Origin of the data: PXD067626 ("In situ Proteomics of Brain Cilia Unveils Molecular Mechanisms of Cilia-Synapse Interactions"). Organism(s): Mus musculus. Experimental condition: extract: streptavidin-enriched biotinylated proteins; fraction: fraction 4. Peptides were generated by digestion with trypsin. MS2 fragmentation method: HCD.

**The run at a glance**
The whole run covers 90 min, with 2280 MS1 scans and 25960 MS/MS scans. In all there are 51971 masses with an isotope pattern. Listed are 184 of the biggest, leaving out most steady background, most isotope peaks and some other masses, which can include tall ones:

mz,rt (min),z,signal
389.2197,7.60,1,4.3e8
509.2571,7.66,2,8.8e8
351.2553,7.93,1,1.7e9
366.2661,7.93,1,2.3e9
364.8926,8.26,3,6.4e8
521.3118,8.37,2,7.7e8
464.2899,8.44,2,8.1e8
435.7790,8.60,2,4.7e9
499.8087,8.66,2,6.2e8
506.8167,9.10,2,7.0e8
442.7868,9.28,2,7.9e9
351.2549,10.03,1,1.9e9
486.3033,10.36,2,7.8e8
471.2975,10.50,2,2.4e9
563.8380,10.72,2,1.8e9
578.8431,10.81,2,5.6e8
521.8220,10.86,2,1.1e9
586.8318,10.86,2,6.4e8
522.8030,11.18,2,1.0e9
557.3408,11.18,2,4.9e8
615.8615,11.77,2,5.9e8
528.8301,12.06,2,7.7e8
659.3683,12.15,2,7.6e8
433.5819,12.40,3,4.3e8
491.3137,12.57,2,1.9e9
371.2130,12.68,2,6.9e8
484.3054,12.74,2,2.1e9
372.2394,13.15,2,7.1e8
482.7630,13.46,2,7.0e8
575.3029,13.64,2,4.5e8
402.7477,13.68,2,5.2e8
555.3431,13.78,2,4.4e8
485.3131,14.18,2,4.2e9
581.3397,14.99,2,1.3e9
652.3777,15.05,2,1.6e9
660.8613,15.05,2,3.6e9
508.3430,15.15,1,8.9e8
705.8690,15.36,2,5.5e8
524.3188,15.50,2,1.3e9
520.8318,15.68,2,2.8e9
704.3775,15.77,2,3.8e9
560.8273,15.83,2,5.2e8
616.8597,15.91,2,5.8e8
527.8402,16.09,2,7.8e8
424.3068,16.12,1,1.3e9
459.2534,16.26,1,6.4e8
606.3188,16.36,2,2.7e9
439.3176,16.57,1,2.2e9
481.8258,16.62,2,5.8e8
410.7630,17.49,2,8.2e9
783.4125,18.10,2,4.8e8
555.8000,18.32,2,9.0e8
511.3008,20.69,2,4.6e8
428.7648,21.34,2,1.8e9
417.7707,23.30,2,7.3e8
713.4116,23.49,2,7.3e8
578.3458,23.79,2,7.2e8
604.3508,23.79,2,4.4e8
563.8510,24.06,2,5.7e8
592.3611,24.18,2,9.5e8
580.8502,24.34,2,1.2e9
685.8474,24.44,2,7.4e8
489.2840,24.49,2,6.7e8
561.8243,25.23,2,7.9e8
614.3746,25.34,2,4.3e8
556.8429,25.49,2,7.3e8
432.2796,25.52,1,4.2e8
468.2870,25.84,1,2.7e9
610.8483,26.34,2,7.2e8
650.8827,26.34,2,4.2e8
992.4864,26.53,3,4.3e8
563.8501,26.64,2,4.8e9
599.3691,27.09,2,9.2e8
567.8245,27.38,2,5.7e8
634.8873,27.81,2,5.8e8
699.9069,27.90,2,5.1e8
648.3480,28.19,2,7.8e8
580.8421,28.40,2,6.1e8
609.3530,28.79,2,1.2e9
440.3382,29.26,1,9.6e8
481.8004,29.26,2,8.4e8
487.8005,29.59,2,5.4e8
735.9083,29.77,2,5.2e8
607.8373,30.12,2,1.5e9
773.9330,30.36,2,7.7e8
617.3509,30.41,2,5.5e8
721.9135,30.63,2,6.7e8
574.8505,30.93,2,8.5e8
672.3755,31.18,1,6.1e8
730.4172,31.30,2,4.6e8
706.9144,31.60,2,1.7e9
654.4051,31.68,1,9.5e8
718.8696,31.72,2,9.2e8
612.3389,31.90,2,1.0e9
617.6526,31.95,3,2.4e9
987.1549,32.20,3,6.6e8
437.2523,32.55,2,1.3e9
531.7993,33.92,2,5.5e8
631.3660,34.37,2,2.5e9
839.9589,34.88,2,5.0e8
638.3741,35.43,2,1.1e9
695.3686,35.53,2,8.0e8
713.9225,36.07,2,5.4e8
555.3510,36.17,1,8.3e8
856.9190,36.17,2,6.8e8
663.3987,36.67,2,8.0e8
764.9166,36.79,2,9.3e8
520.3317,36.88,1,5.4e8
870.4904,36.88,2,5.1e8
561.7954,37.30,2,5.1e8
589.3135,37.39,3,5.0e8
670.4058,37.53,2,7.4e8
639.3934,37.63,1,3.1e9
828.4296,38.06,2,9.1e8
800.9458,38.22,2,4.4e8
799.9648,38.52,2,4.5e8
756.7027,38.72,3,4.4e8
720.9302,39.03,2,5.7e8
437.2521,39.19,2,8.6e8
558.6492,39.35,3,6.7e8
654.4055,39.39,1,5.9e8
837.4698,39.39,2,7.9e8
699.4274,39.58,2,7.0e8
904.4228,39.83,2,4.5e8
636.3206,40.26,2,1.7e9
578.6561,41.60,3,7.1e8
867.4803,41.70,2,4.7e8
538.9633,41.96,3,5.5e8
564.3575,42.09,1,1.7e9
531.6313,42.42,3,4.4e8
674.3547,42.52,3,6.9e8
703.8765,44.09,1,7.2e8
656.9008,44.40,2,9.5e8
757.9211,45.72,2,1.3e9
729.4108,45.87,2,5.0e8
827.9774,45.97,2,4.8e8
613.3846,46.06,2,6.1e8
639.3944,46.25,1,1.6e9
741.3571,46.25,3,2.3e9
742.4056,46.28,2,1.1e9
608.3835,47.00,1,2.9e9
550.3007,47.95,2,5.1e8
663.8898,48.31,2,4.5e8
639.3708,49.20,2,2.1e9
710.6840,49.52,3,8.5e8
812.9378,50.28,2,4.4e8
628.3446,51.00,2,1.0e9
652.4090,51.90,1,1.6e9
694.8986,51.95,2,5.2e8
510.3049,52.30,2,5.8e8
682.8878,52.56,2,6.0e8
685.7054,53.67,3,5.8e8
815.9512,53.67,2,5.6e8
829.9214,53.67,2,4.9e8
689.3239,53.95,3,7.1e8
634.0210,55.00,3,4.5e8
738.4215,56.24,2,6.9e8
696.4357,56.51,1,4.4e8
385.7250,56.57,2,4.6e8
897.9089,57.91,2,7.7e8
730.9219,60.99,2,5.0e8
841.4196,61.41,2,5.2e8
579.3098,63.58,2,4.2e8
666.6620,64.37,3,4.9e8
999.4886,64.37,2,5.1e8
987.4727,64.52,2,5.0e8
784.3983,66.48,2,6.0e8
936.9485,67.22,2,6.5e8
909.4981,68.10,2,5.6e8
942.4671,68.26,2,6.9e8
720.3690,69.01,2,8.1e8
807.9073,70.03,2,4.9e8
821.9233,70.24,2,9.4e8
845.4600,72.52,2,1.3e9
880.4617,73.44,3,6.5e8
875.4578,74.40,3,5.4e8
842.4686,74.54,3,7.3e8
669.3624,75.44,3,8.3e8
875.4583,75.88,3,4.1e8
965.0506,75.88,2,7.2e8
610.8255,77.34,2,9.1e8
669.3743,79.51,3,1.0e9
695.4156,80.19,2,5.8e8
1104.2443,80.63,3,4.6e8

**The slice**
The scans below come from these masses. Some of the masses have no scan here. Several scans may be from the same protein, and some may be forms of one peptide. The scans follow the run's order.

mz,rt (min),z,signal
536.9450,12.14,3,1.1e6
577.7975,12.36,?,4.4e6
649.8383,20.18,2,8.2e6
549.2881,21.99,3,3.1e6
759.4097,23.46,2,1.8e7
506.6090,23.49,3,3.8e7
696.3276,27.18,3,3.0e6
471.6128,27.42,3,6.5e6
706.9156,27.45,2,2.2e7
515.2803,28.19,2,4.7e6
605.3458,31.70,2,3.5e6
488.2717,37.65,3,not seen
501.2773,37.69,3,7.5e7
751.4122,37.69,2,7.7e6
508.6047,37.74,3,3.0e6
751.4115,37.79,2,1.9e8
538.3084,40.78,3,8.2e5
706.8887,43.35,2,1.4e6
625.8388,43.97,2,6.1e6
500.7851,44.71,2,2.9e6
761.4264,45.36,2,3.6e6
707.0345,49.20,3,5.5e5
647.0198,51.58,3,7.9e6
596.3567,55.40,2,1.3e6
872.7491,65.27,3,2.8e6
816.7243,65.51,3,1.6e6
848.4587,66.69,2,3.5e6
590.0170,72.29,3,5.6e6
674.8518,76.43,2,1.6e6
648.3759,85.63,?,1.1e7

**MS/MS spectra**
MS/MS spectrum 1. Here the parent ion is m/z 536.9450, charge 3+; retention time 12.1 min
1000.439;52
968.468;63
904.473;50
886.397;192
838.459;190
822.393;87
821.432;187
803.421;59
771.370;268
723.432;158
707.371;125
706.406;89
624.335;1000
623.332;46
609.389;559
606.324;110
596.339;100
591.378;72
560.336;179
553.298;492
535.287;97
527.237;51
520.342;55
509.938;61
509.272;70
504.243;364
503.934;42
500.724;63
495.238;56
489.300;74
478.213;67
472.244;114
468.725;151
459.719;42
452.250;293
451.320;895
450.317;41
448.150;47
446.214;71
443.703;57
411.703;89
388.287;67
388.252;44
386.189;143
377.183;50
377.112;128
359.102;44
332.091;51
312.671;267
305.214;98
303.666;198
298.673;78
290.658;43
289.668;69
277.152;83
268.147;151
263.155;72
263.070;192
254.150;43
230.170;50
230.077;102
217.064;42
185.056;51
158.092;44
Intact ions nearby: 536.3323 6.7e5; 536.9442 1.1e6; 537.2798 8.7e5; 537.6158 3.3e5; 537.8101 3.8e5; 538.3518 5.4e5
Fragment matches: 451.32 (y1+); 609.39 (y3+); 723.43 (y4+); 838.46 (y5+); 452.25 (b1+); 553.30 (b2+); 624.34 (b3+); 771.37 (b4+); 886.40 (b5+); 1000.44 (b6+); 520.34 (y2-H2O+); 591.38 (y3-H2O+); 706.41 (y4-NH3+); 821.43 (y5-NH3+); 968.47 (y6-NH3+); 489.30 (b2-CH4SO+); 535.29 (b2-H2O+); 560.34 (b3-CH4SO+); 606.32 (b3-H2O+); 707.37 (b4-CH4SO+); 822.39 (b5-CH4SO+); 596.34 (a3+); 230.08 (int DN); 263.07 (int M(+15.99)D); 377.11 (int M(+15.99)DN); 448.15 (int AM(+15.99)DN); 305.21 (intact tag)
Plausible peptides:
- (+304.21)-M(+15.99)TAM(+15.99)DNASK(+304.21) | near certain

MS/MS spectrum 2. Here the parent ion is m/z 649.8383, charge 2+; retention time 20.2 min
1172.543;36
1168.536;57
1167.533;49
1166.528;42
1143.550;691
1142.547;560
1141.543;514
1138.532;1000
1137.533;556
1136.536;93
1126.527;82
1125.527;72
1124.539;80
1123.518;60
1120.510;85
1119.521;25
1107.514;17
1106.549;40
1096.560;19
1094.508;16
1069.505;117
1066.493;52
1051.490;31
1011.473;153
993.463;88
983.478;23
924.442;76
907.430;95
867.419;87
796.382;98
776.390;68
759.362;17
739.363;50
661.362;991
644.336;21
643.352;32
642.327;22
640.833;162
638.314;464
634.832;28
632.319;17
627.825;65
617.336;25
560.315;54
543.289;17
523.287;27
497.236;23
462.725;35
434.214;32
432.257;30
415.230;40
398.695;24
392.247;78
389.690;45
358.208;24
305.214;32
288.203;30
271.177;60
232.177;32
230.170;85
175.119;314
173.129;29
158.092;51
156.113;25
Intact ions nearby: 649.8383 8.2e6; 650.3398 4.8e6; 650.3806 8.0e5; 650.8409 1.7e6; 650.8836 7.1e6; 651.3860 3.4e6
Fragment matches: 175.12 (y1+); 288.20 (y2+); 432.26 (y4+); 560.32 (y6+); 661.36 (y7+); 776.39 (y8+); 907.43 (y9+); 392.25 (b1+); 523.29 (b2+); 638.31 (b3+); 739.36 (b4+); 796.38 (b5+); 867.42 (b6+); 924.44 (b7+); 1011.47 (b8+); 158.09 (y1-NH3+); 271.18 (y2-NH3+); 358.21 (y3-NH3+); 415.23 (y4-NH3+); 543.29 (y6-NH3+); 643.35 (y7-H2O+); 644.34 (y7-NH3+); 759.36 (y8-NH3+); 993.46 (b8-H2O+); 1106.55 (b9-H2O+); 983.48 (a8+); 640.83 (p-H2O++); 305.21 (intact tag)
Plausible peptides:
- (+304.21)-SMDTGAGSIR | near certain

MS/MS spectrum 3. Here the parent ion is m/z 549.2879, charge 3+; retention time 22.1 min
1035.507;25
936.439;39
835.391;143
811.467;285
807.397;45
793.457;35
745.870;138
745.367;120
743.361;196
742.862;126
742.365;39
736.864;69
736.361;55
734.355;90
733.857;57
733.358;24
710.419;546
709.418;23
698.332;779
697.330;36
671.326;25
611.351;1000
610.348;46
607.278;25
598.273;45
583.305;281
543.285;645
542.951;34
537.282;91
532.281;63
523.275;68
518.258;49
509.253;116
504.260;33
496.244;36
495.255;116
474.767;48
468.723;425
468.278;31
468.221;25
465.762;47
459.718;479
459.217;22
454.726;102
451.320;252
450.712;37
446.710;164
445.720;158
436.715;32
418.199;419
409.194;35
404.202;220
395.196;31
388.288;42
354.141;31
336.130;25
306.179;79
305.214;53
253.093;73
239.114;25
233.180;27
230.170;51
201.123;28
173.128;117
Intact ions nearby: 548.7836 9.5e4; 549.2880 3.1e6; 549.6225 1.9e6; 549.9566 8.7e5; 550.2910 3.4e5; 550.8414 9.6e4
Fragment matches: 451.32 (y1+); 611.35 (y2+); 306.18 (y2++); 710.42 (y3+); 811.47 (y4+); 474.77 (y5++); 532.28 (y6++); 468.28 (b1+); 583.31 (b2+); 698.33 (b3+); 835.39 (b4+); 418.20 (b4++); 936.44 (b5+); 468.72 (b5++); 1035.51 (b6+); 518.26 (b6++); 598.27 (b7++); 793.46 (y4-H2O+); 465.76 (y5-H2O++); 523.28 (y6-H2O++); 409.19 (b4-H2O++); 459.72 (b5-H2O++); 509.25 (b6-H2O++); 807.40 (a4+); 543.29 (p-H2O+++); 173.13 (int TV-CO); 201.12 (int TV); 239.11 (int HT); 253.09 (int DH); 336.13 (int DHT-H2O); 354.14 (int DHT); 305.21 (intact tag)
Plausible peptides:
- (+304.21)-YDDHTVC(+57.02)K(+304.21) | near certain

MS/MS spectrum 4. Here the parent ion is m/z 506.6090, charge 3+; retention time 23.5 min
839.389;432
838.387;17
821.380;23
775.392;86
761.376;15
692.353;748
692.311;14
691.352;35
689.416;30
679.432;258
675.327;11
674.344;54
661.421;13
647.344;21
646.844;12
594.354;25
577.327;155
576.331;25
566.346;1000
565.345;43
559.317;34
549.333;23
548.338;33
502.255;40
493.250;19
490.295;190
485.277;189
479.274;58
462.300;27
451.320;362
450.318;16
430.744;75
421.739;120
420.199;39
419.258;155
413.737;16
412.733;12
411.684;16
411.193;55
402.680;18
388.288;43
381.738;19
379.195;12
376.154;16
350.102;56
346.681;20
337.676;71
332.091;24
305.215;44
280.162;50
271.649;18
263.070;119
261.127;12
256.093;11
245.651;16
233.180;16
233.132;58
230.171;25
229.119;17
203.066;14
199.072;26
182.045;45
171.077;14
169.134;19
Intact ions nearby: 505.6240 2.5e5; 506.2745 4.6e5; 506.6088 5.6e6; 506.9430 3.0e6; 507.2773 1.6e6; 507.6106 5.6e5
Fragment matches: 451.32 (y1+); 566.35 (y2+); 679.43 (y3+); 413.74 (y4++); 419.26 (b1+); 490.30 (b2+); 577.33 (b3+); 692.35 (b4+); 839.39 (b5+); 548.34 (y2-H2O+); 661.42 (y3-H2O+); 381.74 (y4-CH4SO++); 559.32 (b3-H2O+); 674.34 (b4-H2O+); 675.33 (b4-NH3+); 775.39 (b5-CH4SO+); 821.38 (b5-H2O+); 462.30 (a2+); 549.33 (a3+); 485.28 (p-CH4SO+++); 203.07 (int SD); 229.12 (int ID); 233.13 (int M(+15.99)I-CO); 261.13 (int M(+15.99)I); 263.07 (int DM(+15.99)); 332.09 (int SDM(+15.99)-H2O); 350.10 (int SDM(+15.99)); 376.15 (int DM(+15.99)I); 305.22 (intact tag)
Plausible peptides:
- (+304.21)-NASDM(+15.99)IDK(+304.21) | near certain

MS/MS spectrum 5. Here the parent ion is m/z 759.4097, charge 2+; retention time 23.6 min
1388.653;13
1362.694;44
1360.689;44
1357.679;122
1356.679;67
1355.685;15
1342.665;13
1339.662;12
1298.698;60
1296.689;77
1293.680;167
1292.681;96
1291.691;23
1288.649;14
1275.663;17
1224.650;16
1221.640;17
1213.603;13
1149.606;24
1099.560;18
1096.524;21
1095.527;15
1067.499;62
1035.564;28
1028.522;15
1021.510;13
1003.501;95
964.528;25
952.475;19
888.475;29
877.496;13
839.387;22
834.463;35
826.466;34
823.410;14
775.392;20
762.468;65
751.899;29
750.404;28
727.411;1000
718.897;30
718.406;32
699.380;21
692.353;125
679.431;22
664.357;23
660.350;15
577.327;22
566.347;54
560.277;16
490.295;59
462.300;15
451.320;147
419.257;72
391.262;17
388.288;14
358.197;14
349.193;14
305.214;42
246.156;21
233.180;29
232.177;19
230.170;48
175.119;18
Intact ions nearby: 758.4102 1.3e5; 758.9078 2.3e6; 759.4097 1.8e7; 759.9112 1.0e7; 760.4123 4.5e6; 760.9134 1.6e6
Same neutral mass as scan 4, in a different charge state and at about the same time. Shared peaks include that scan's b1+, b2+, b3+, b4+, b5+, y1+, y2+ and y3+.
Fragment matches: 451.32 (y1+); 566.35 (y2+); 679.43 (y3+); 826.47 (y4+); 1028.52 (y6+); 1099.56 (y7+); 419.26 (b1+); 490.30 (b2+); 577.33 (b3+); 692.35 (b4+); 839.39 (b5+); 952.48 (b6+); 1067.50 (b7+); 762.47 (y4-CH4SO+); 877.50 (y5-CH4SO+); 964.53 (y6-CH4SO+); 1035.56 (y7-CH4SO+); 775.39 (b5-CH4SO+); 888.48 (b6-CH4SO+); 1003.50 (b7-CH4SO+); 391.26 (a1+); 462.30 (a2+); 664.36 (a4+); 727.41 (p-CH4SO++); 750.40 (p-H2O++); 305.21 (intact tag)
Plausible peptides:
- (+304.21)-NASDM(+15.99)IDK(+304.21) | near certain

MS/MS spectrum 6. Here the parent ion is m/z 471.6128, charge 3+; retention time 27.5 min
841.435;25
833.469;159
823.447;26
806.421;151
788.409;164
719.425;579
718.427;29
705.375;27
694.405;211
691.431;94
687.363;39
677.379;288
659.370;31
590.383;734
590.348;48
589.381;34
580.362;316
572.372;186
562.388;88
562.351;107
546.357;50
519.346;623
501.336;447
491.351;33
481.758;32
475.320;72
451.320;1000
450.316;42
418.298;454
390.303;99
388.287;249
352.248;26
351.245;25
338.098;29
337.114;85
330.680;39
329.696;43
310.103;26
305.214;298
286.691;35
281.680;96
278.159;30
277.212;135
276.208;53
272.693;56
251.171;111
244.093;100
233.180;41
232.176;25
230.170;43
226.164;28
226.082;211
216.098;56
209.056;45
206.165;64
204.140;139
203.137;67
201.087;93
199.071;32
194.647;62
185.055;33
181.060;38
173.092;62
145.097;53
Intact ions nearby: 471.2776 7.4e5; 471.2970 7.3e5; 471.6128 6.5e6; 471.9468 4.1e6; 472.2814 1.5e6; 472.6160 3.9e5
Fragment matches: 451.32 (y1+); 226.16 (y1++); 580.36 (y2+); 694.41 (y3+); 823.45 (y4+); 418.30 (b1+); 519.35 (b2+); 590.38 (b3+); 719.43 (b4+); 833.47 (b5+); 562.35 (y2-H2O+); 281.68 (y2-H2O++); 677.38 (y3-NH3+); 806.42 (y4-NH3+); 501.34 (b2-H2O+); 572.37 (b3-H2O+); 390.30 (a1+); 491.35 (a2+); 562.39 (a3+); 691.43 (a4+); 145.10 (int TA-CO); 173.09 (int TA); 201.09 (int AE); 216.10 (int EN-CO); 226.08 (int EN-H2O); 244.09 (int EN); 305.21 (intact tag)
Plausible peptides:
- (+304.21)-LTAENEK(+304.21) | near certain

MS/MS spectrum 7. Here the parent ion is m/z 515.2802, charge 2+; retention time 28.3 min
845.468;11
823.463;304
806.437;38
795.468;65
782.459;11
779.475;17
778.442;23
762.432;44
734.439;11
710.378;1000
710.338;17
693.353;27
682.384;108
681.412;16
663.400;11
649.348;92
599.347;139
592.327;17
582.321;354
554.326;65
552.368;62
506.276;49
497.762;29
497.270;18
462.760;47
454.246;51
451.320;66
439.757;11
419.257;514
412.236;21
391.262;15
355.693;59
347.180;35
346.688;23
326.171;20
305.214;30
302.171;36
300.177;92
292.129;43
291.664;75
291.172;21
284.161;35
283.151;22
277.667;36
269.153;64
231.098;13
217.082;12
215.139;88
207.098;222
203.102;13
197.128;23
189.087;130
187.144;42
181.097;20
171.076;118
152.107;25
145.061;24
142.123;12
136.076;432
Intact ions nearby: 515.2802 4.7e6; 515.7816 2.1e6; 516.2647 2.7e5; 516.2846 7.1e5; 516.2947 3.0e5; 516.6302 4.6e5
Fragment matches: none
Plausible peptides: no reliable match

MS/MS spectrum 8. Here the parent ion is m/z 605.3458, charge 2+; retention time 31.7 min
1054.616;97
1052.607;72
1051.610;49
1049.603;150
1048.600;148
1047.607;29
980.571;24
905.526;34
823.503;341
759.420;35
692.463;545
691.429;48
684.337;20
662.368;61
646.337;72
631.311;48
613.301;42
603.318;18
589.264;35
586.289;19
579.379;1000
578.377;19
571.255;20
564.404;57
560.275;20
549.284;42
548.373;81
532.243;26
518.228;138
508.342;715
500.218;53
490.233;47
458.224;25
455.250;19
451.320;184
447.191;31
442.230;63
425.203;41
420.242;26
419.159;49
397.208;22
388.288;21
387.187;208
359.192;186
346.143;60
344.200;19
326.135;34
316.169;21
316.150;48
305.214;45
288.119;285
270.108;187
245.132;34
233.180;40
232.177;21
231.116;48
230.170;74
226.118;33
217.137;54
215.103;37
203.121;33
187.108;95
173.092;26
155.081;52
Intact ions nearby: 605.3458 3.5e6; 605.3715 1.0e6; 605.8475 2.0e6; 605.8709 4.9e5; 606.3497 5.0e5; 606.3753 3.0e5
Fragment matches: 451.32 (y1+); 508.34 (y2+); 579.38 (y3+); 692.46 (y4+); 823.50 (y5+); 173.09 (b2+); 288.12 (b3+); 387.19 (b4+); 518.23 (b5+); 631.31 (b6+); 155.08 (b2-H2O+); 270.11 (b3-H2O+); 500.22 (b5-H2O+); 613.30 (b6-H2O+); 684.34 (b7-H2O+); 359.19 (a4+); 490.23 (a5+); 603.32 (a6+); 187.11 (int DV-CO); 203.12 (int VM-CO); 215.10 (int DV); 217.14 (int MI-CO); 231.12 (int VM); 245.13 (int MI); 316.15 (int TDV); 316.17 (int MIA); 344.20 (int VMI); 346.14 (int DVM); 447.19 (int TDVM); 305.21 (intact tag)
Plausible peptides:
- ATDVMIAGK(+304.21) | near certain

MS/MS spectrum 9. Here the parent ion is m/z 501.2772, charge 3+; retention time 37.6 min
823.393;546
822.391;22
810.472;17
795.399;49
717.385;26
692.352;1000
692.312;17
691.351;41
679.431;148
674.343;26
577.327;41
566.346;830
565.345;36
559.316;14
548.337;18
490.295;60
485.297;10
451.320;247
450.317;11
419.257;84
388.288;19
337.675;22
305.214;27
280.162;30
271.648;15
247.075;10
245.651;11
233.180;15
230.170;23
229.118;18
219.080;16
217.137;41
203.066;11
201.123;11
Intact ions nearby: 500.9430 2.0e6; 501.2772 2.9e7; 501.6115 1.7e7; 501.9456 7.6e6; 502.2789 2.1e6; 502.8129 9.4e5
Compared with scan 5, this peptide measures about 16.00 Da lighter. The peaks in common include that scan's b1+, b2+, b3+, b4+, y1+, y2+ and y3+. Moved by the same mass: that scan's b5+ to 823.39, y4+ to 810.47.
Fragment matches: 451.32 (y1+); 566.35 (y2+); 679.43 (y3+); 810.47 (y4+); 419.26 (b1+); 490.30 (b2+); 577.33 (b3+); 692.35 (b4+); 823.39 (b5+); 548.34 (y2-H2O+); 559.32 (b3-H2O+); 674.34 (b4-H2O+); 795.40 (a5+); 201.12 (int ID-CO); 203.07 (int SD); 219.08 (int DM-CO); 229.12 (int ID); 247.08 (int DM); 305.21 (intact tag)
Plausible peptides:
- (+304.21)-NASDMIDK(+304.21) | near certain

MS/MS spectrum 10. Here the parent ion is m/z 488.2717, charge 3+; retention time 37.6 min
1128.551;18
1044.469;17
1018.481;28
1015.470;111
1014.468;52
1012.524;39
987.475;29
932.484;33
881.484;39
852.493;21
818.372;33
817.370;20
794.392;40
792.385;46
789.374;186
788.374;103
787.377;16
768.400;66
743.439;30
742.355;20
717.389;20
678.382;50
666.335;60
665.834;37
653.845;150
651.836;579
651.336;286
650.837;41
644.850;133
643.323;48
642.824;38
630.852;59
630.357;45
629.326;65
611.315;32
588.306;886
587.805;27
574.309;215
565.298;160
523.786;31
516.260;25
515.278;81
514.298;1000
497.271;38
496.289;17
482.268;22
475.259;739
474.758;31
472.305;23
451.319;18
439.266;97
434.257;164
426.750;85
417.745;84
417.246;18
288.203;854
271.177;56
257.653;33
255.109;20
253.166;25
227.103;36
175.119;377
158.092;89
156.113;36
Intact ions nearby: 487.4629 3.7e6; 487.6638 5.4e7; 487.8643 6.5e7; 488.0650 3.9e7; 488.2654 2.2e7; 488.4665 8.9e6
Fragment matches: 175.12 (y1+); 288.20 (y2+); 417.25 (y3+); 514.30 (y4+); 257.65 (y4++); 629.33 (y5+); 515.28 (y8++); 434.26 (b1+); 565.30 (b2+); 678.38 (b3+); 417.75 (b4++); 475.26 (b5++); 523.79 (b6++); 588.31 (b7++); 644.85 (b8++); 158.09 (y1-NH3+); 271.18 (y2-NH3+); 496.29 (y4-H2O+); 497.27 (y4-NH3+); 611.32 (y5-H2O+); 768.40 (y6-NH3+); 881.48 (y7-NH3+); 1012.52 (y8-NH3+); 932.48 (b5-NH3+); 482.27 (p-H2O+++); 227.10 (int PE); 516.26 (int MLRD)
Plausible peptides:
- (+304.21)-EMLRDPELR | near certain

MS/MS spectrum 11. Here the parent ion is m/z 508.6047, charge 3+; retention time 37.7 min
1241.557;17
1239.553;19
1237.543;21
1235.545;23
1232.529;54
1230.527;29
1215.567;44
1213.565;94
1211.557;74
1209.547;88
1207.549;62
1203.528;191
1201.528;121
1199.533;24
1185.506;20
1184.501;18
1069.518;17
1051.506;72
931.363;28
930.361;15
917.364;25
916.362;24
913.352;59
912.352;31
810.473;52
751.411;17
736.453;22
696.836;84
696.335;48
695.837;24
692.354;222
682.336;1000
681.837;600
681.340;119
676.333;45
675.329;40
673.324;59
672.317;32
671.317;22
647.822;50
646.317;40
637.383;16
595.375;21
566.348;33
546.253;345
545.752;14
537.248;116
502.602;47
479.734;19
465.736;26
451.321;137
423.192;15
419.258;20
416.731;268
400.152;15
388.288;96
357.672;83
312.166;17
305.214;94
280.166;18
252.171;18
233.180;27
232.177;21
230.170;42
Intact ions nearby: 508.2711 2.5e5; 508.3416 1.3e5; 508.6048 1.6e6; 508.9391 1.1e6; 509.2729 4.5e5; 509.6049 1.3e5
Fragment matches: 451.32 (y1+); 566.35 (y2+); 810.47 (y4+); 419.26 (b1+); 465.74 (y5-NH3++); 696.34 (b4-H2O+); 502.60 (p-H2O+++); 305.21 (intact tag)
Plausible peptides:
- (+304.21)-NASDMIDK(+304.21) plus a sodium ion in place of a proton (+21.982 Da), site not determined | toss-up

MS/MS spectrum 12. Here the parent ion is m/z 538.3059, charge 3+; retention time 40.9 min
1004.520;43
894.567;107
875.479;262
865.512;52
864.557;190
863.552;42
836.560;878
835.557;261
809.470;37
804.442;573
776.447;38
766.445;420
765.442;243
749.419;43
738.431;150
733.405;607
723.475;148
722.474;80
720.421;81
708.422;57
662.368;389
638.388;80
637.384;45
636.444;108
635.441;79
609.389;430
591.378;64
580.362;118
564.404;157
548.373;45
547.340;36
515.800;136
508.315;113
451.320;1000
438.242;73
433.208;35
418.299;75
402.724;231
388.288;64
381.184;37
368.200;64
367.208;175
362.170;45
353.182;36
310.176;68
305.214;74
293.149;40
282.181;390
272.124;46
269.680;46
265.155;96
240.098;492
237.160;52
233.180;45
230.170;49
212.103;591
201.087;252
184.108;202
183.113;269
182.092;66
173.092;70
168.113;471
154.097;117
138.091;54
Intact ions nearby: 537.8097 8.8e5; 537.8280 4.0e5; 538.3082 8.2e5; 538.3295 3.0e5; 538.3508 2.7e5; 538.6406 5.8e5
Fragment matches: 451.32 (y1+); 269.68 (y2++); 609.39 (y3+); 738.43 (y4+); 809.47 (y5+); 418.30 (b1+); 547.34 (b2+); 662.37 (b3+); 733.41 (b4+); 804.44 (b5+); 875.48 (b6+); 1004.52 (b7+); 591.38 (y3-H2O+); 720.42 (y4-H2O+); 776.45 (a5+); 272.12 (int AAE); 305.21 (intact tag)
Plausible peptides:
- (+304.21)-LEDAAAEASK(+304.21) | near certain

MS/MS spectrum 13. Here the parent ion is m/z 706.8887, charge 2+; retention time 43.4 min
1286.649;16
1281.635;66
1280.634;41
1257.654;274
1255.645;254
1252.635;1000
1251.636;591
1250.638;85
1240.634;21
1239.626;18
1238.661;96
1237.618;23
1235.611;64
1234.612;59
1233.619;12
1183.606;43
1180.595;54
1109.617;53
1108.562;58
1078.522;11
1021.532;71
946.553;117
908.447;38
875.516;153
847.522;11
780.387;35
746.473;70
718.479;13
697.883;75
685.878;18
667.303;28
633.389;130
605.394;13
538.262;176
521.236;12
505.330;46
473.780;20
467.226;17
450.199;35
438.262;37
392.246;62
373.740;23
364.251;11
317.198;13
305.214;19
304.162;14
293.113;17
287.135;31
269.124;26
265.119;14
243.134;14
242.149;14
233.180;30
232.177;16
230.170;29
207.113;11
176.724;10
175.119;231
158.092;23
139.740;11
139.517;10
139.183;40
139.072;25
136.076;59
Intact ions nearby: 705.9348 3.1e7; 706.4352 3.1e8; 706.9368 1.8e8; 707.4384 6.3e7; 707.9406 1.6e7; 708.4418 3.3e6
Fragment matches: 175.12 (y1+); 304.16 (y2+); 467.23 (y3+); 538.26 (y4+); 667.30 (y5+); 780.39 (y6+); 908.45 (y7+); 1021.53 (y8+); 392.25 (b1+); 505.33 (b2+); 633.39 (b3+); 746.47 (b4+); 875.52 (b5+); 946.55 (b6+); 1109.62 (b7+); 1238.66 (b8+); 158.09 (y1-NH3+); 287.14 (y2-NH3+); 450.20 (y3-NH3+); 521.24 (y4-NH3+); 364.25 (a1+); 605.39 (a3+); 718.48 (a4+); 847.52 (a5+); 697.88 (p-H2O++); 136.08 (imm(Y)); 305.21 (intact tag)
Plausible peptides:
- (+304.21)-SLQIEAYER | near certain

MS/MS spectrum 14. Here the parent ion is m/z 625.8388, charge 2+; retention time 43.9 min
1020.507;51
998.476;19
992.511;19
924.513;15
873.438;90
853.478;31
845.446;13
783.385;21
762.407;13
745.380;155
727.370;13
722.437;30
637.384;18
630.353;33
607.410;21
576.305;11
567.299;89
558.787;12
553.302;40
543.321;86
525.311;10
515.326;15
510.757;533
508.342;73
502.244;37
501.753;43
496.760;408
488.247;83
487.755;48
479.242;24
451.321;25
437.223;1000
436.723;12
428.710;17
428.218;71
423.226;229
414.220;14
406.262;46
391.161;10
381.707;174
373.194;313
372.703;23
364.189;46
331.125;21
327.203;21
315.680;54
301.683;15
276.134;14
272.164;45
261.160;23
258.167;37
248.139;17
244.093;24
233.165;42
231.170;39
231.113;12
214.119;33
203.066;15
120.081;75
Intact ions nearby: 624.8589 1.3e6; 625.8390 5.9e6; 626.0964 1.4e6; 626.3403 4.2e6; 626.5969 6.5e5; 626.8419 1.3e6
Fragment matches: 231.17 (y2+); 406.26 (b1+); 543.32 (b2+); 630.35 (b3+); 745.38 (b4+); 373.19 (b4++); 873.44 (b5+); 437.22 (b5++); 1020.51 (b6+); 510.76 (b6++); 567.30 (b7++); 525.31 (b2-H2O+); 727.37 (b4-H2O+); 364.19 (b4-H2O++); 428.22 (b5-H2O++); 428.71 (b5-NH3++); 501.75 (b6-H2O++); 502.24 (b6-NH3++); 558.79 (b7-NH3++); 515.33 (a2+); 845.45 (a5+); 992.51 (a6+); 203.07 (int SD); 233.17 (int FL-CO); 244.09 (int DQ); 248.14 (int QF-CO); 261.16 (int FL); 276.13 (int QF); 331.13 (int SDQ); 391.16 (int DQF); 120.08 (imm(F))
Plausible peptides:
- (+304.21)-THSDQFLV | near certain

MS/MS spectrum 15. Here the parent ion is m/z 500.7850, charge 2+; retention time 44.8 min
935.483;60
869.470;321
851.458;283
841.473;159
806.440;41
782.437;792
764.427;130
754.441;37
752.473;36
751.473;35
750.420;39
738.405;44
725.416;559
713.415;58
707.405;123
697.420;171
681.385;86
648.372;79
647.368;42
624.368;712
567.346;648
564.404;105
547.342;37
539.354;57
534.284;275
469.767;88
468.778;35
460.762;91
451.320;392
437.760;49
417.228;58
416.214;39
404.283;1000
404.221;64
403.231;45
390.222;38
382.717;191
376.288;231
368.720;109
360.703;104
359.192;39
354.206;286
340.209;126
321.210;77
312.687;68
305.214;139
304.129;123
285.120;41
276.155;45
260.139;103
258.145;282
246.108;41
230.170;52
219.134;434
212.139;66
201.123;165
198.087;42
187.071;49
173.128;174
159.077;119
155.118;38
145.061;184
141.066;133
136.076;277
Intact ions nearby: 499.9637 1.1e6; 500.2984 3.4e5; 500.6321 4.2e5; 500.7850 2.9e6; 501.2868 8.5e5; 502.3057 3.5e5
Fragment matches: 219.13 (y2+); 276.16 (y3+); 404.28 (b1+); 567.35 (b2+); 624.37 (b3+); 725.42 (b4+); 782.44 (b5+); 869.47 (b6+); 201.12 (y2-H2O+); 258.15 (y3-H2O+); 359.19 (y4-H2O+); 416.21 (y5-H2O+); 707.41 (b4-H2O+); 764.43 (b5-H2O+); 851.46 (b6-H2O+); 376.29 (a1+); 539.35 (a2+); 697.42 (a4+); 754.44 (a5+); 841.47 (a6+); 141.07 (int GT-H2O); 145.06 (int GS); 159.08 (int GT); 246.11 (int TGS); 136.08 (imm(Y)); 305.21 (intact tag)
Plausible peptides:
- (+304.21)-VYGTGSL | near certain

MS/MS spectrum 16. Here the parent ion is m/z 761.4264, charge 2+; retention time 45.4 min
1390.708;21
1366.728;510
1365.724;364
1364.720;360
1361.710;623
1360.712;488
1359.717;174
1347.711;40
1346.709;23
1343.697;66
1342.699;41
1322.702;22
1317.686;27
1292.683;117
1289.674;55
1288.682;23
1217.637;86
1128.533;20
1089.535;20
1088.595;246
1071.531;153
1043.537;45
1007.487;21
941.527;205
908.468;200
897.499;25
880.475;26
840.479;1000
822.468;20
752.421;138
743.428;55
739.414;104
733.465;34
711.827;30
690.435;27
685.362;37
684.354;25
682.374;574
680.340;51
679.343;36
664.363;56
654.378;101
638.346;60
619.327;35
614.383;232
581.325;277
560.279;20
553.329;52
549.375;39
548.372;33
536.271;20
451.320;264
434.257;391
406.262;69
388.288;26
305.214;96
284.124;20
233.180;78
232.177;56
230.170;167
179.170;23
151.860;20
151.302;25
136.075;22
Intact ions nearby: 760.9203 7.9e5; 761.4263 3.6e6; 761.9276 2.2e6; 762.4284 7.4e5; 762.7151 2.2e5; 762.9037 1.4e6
Fragment matches: 451.32 (y1+); 614.38 (y2+); 743.43 (y3+); 840.48 (y4+); 941.53 (y5+); 1088.60 (y6+); 434.26 (b1+); 581.33 (b2+); 682.37 (b3+); 908.47 (b5+); 1071.53 (b6+); 822.47 (y4-H2O+); 664.36 (b3-H2O+); 406.26 (a1+); 553.33 (a2+); 654.38 (a3+); 880.48 (a5+); 1043.54 (a6+); 752.42 (p-H2O++); 136.08 (imm(Y)); 305.21 (intact tag)
Plausible peptides:
- (+304.21)-EFTPEYK(+304.21) | near certain

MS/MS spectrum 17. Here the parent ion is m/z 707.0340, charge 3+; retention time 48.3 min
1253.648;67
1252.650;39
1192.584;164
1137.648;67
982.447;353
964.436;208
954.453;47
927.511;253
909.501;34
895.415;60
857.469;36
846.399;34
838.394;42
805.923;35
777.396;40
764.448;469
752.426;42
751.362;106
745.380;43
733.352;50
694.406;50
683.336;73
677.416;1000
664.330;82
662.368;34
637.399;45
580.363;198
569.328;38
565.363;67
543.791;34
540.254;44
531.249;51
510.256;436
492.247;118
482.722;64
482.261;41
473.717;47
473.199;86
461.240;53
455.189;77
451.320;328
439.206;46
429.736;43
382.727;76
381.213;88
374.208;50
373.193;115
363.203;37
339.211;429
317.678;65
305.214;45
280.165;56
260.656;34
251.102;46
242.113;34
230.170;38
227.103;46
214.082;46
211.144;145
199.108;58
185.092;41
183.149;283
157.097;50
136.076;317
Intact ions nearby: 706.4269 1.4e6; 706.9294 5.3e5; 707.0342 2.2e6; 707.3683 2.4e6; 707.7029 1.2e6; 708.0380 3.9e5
Fragment matches: none
Plausible peptides: no peptide assigned

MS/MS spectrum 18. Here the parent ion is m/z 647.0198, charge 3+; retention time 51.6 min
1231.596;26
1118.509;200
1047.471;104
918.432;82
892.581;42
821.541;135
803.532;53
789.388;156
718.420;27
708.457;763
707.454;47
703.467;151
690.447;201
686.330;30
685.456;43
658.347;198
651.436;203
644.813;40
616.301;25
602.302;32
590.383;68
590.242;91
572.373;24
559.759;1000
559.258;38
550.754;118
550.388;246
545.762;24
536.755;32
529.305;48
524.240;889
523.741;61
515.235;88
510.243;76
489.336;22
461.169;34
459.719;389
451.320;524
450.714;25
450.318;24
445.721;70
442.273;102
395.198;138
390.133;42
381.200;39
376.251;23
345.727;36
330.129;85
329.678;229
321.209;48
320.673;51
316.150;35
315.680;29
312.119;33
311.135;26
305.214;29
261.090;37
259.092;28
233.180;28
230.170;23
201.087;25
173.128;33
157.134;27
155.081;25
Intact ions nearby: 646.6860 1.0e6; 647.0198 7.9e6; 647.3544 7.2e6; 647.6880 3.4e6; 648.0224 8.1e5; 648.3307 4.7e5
Fragment matches: 451.32 (y1+); 550.39 (y2+); 651.44 (y3+); 708.46 (y4+); 821.54 (y5+); 892.58 (y6+); 442.27 (b1+); 529.31 (b2+); 658.35 (b3+); 329.68 (b3++); 789.39 (b4+); 395.20 (b4++); 918.43 (b5+); 459.72 (b5++); 1047.47 (b6+); 524.24 (b6++); 1118.51 (b7+); 559.76 (b7++); 1231.60 (b8+); 616.30 (b8++); 644.81 (b9++); 690.45 (y4-H2O+); 345.73 (y4-H2O++); 803.53 (y5-H2O+); 320.67 (b3-H2O++); 450.71 (b5-H2O++); 515.24 (b6-H2O++); 550.75 (b7-H2O++); 686.33 (b10-H2O++); 201.09 (int EA); 259.09 (int EE); 261.09 (int EM); 312.12 (int EEA-H2O); 330.13 (int EEA); 390.13 (int EME); 461.17 (int MEEA); 305.21 (intact tag)
Plausible peptides:
- (+304.21)-HSEMEEAIGTVK(+304.21) | near certain

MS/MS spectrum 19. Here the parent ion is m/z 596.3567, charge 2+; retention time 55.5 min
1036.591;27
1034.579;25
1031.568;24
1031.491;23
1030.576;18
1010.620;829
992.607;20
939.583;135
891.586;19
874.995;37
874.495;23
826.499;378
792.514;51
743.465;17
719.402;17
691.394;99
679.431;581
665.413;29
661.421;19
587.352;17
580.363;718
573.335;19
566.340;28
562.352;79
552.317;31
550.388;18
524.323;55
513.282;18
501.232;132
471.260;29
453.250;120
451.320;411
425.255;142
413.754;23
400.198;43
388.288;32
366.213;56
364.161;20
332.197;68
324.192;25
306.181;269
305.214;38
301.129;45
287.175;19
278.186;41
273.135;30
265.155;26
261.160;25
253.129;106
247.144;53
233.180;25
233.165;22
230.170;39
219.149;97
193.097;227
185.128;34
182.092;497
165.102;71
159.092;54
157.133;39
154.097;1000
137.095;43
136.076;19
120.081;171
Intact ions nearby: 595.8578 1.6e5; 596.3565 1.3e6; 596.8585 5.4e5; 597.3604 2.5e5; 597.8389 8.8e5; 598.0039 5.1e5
Fragment matches: 451.32 (y1+); 580.36 (y2+); 679.43 (y3+); 792.51 (y4+); 891.59 (y5+); 301.13 (b2+); 400.20 (b3+); 513.28 (b4+); 562.35 (y2-H2O+); 661.42 (y3-H2O+); 273.14 (a2+); 587.35 (p-H2O++); 159.09 (imm(W)); 305.21 (intact tag)
Plausible peptides:
- NWVLVEK(+304.21) | near certain

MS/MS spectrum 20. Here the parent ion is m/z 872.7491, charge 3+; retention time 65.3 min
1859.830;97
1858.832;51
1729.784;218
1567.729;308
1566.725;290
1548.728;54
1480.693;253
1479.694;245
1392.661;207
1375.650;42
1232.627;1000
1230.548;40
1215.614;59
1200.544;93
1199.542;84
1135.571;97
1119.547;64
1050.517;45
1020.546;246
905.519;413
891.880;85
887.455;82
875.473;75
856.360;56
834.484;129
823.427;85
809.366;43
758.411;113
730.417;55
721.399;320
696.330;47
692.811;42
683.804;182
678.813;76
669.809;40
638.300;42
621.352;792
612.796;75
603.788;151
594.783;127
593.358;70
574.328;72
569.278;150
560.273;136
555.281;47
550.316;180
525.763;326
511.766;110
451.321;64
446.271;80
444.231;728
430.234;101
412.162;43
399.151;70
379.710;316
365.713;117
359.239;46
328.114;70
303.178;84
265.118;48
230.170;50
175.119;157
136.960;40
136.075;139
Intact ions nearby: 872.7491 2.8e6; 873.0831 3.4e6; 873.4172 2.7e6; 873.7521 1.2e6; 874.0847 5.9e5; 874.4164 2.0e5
Fragment matches: 175.12 (y1+); 359.24 (y3+); 446.27 (y4+); 574.33 (y5+); 721.40 (y6+); 834.48 (y7+); 905.52 (y8+); 1020.55 (y9+); 1135.57 (y10+); 1232.63 (y11+); 1392.66 (y12+); 1479.69 (y13+); 1566.73 (y14+); 1729.78 (y15+); 1858.83 (y16+); 550.32 (b3+); 621.35 (b4+); 758.41 (b5+); 379.71 (b5++); 887.46 (b6+); 444.23 (b6++); 1050.52 (b7+); 525.76 (b7++); 569.28 (b8++); 612.80 (b9++); 692.81 (b10++); 856.36 (b13++); 891.88 (b14++); 1119.55 (b8-H2O+); 560.27 (b8-H2O++); 603.79 (b9-H2O++); 683.80 (b10-H2O++); 593.36 (a4+); 730.42 (a5+); 328.11 (int PDD); 399.15 (int PDDA); 136.08 (imm(Y)); 1480.69 (y13+ isotope); 1567.73 (y14+ isotope); 1859.83 (y16+ isotope)
Plausible peptides:
- (+304.21)-SGTAHEYSSC(+57.02)PDDAIFQSLAR | near certain

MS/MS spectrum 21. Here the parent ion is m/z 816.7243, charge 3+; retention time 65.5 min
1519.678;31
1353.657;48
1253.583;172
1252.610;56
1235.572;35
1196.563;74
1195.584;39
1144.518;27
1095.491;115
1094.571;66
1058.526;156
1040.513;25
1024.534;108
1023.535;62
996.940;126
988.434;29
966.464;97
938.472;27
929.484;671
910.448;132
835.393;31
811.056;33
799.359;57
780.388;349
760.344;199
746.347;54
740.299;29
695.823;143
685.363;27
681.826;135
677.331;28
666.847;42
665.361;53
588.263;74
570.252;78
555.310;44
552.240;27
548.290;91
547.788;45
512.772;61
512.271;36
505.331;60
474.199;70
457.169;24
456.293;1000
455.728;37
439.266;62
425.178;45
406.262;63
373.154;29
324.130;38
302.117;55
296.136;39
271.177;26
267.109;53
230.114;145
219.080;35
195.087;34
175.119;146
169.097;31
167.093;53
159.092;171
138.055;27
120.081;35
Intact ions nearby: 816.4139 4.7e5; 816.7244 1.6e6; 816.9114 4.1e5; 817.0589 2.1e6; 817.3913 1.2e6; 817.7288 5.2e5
Fragment matches: 175.12 (y1+); 456.29 (y4+); 685.36 (y6+); 929.48 (y8+); 1058.53 (y9+); 1195.58 (y10+); 1252.61 (y11+); 1353.66 (y12+); 677.33 (y12++); 406.26 (b1+); 505.33 (b2+); 665.36 (b3+); 780.39 (b4+); 966.46 (b5+); 1196.56 (b7+); 1253.58 (b8+); 695.82 (b9++); 1519.68 (b10+); 760.34 (b10++); 996.94 (b14++); 271.18 (y2-NH3+); 439.27 (y4-NH3+); 1040.51 (y9-H2O+); 1235.57 (b8-H2O+); 988.43 (b14-NH3++); 938.47 (a5+); 811.06 (p-NH3+++); 167.09 (int GH-CO); 169.10 (int PA); 195.09 (int GH); 267.11 (int HE); 296.14 (int TGH); 324.13 (int GHE); 425.18 (int ETGH); 474.20 (int WETG); 120.08 (imm(F)); 159.09 (imm(W))
Plausible peptides:
- (+304.21)-TVC(+57.02)DWETGHEPFNDPALR | near certain

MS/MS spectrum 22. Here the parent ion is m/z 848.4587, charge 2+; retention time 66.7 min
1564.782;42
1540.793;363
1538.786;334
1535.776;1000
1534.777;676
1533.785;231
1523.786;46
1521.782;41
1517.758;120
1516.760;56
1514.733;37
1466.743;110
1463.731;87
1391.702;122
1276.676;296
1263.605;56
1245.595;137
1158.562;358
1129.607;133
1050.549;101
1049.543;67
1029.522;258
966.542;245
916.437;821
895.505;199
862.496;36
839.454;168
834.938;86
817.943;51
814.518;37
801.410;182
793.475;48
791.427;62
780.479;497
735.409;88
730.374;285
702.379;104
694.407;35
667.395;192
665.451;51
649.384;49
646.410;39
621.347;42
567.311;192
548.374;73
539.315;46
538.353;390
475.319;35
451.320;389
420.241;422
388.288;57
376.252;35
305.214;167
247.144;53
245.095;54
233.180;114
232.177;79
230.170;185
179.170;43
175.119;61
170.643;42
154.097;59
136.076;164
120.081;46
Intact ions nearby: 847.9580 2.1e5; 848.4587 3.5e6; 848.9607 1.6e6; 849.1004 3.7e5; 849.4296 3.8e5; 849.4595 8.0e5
Fragment matches: 451.32 (y1+); 538.35 (y2+); 667.40 (y3+); 780.48 (y4+); 895.51 (y5+); 966.54 (y6+); 1129.61 (y7+); 1276.68 (y8+); 420.24 (b1+); 567.31 (b2+); 730.37 (b3+); 801.41 (b4+); 916.44 (b5+); 1029.52 (b6+); 1158.56 (b7+); 1245.60 (b8+); 649.38 (y3-H2O+); 539.32 (a2+); 702.38 (a3+); 839.45 (p-H2O++); 120.08 (imm(F)); 136.08 (imm(Y)); 305.21 (intact tag)
Plausible peptides:
- (+304.21)-DFYADLESK(+304.21) | near certain

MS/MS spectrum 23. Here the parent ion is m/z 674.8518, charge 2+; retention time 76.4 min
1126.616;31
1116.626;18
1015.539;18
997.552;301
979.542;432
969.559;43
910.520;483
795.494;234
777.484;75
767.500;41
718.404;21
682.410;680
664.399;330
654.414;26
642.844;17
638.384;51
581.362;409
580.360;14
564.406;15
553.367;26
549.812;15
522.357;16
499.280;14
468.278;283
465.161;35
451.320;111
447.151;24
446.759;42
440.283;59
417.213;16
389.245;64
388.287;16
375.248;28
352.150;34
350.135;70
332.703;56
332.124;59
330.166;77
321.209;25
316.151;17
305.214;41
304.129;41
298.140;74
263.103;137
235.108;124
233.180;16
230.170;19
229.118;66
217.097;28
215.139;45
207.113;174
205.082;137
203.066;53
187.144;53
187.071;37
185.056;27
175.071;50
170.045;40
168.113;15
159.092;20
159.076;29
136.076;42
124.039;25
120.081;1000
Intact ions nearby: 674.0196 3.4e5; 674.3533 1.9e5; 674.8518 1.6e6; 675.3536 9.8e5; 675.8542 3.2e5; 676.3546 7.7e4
Fragment matches: 205.08 (y2+); 352.15 (y3+); 468.28 (b1+); 581.36 (b2+); 682.41 (b3+); 795.49 (b4+); 910.52 (b5+); 997.55 (b6+); 187.07 (y2-H2O+); 664.40 (b3-H2O+); 777.48 (b4-H2O+); 979.54 (b6-H2O+); 1126.62 (b7-H2O+); 440.28 (a1+); 553.37 (a2+); 654.41 (a3+); 767.50 (a4+); 969.56 (a6+); 175.07 (int DS-CO); 185.06 (int DS-H2O); 187.14 (int LT-CO); 203.07 (int DS); 207.11 (int SF-CO); 215.14 (int LT); 217.10 (int SF-H2O); 229.12 (int LD); 235.11 (int SF); 263.10 (int FD); 298.14 (int LDS-H2O); 316.15 (int LDS); 330.17 (int TLD); 332.12 (int DSF-H2O); 350.14 (int DSF); 465.16 (int DSFD); 120.08 (imm(F)); 136.08 (imm(Y)); 305.21 (intact tag)
Plausible peptides:
- (+304.21)-YLTLDSFDA | near certain

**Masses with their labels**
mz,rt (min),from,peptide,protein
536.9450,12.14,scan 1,(+304.21)-M(+15.99)TAM(+15.99)DNASK(+304.21),Atp5f1c
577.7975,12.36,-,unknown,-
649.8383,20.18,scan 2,(+304.21)-SMDTGAGSIR,Atp5if1
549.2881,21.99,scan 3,(+304.21)-YDDHTVC(+57.02)K(+304.21),Ip6k1
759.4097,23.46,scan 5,(+304.21)-NASDM(+15.99)IDK(+304.21),Atp5f1c
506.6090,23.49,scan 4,(+304.21)-NASDM(+15.99)IDK(+304.21),Atp5f1c
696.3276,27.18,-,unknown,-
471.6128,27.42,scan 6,(+304.21)-LTAENEK(+304.21),Cdc42bpb (or a close relative)
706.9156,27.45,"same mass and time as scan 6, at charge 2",(+304.21)-LTAENEK(+304.21),Cdc42bpb (or a close relative)
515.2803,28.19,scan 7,unknown,-
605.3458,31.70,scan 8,ATDVMIAGK(+304.21),Ahcy
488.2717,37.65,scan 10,(+304.21)-EMLRDPELR,Cdc42bpb
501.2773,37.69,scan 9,(+304.21)-NASDMIDK(+304.21),Atp5f1c
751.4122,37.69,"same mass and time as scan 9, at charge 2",(+304.21)-NASDMIDK(+304.21),Atp5f1c
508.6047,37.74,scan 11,(+304.21)-NASDMIDK(+304.21) + a sodium ion in place of a proton (+21.982 Da) (site open) (only a guess),"Atp5f1c, if the peptide is right"
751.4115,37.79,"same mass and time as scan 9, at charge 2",(+304.21)-NASDMIDK(+304.21),Atp5f1c
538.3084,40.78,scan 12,(+304.21)-LEDAAAEASK(+304.21),Cdc42bpb
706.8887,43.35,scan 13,(+304.21)-SLQIEAYER,Cdc42bpb
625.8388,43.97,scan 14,(+304.21)-THSDQFLV,Atp5f1c
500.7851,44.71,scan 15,(+304.21)-VYGTGSL,Atp5f1c
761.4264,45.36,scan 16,(+304.21)-EFTPEYK(+304.21),Ip6k1
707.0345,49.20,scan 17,unknown,-
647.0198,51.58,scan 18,(+304.21)-HSEMEEAIGTVK(+304.21),Cdc42bpb
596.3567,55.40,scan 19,NWVLVEK(+304.21),Adk
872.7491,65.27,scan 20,(+304.21)-SGTAHEYSSC(+57.02)PDDAIFQSLAR,Cpe
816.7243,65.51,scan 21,(+304.21)-TVC(+57.02)DWETGHEPFNDPALR,Cyfip1
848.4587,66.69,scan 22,(+304.21)-DFYADLESK(+304.21),Ptpn23
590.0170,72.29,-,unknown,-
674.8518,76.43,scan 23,(+304.21)-YLTLDSFDA,Cyfip1
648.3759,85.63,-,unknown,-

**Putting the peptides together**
- Scans 1, 4, 5, 9, 14 and 15: 4 peptides of ATP synthase F(1) complex subunit gamma, mitochondrial (Atp5f1c, Q91VR2). These scans cover residues 68-74, 144-151 and 254-270 of its 298 residues. Scan 11 may belong here too.
- Scans 3 and 16: 2 peptides of Inositol hexakisphosphate kinase 1 (Ip6k1, Q6PD10). These scans cover residues 42-49 and 68-74 of its 433 residues.
- Scans 6, 10, 12, 13 and 18: 5 peptides of Serine/threonine-protein kinase MRCK beta (Cdc42bpb, Q7TT50). These scans cover residues 437-445, 633-642, 748-759, 776-782 and 1573-1581 of its 1713 residues. 1 of the peptides could also come from a close relative.
- Scans 21 and 23: 2 peptides of Cytoplasmic FMR1-interacting protein 1 (Cyfip1, Q7TMB8). These scans cover residues 517-534 and 815-823 of its 1253 residues.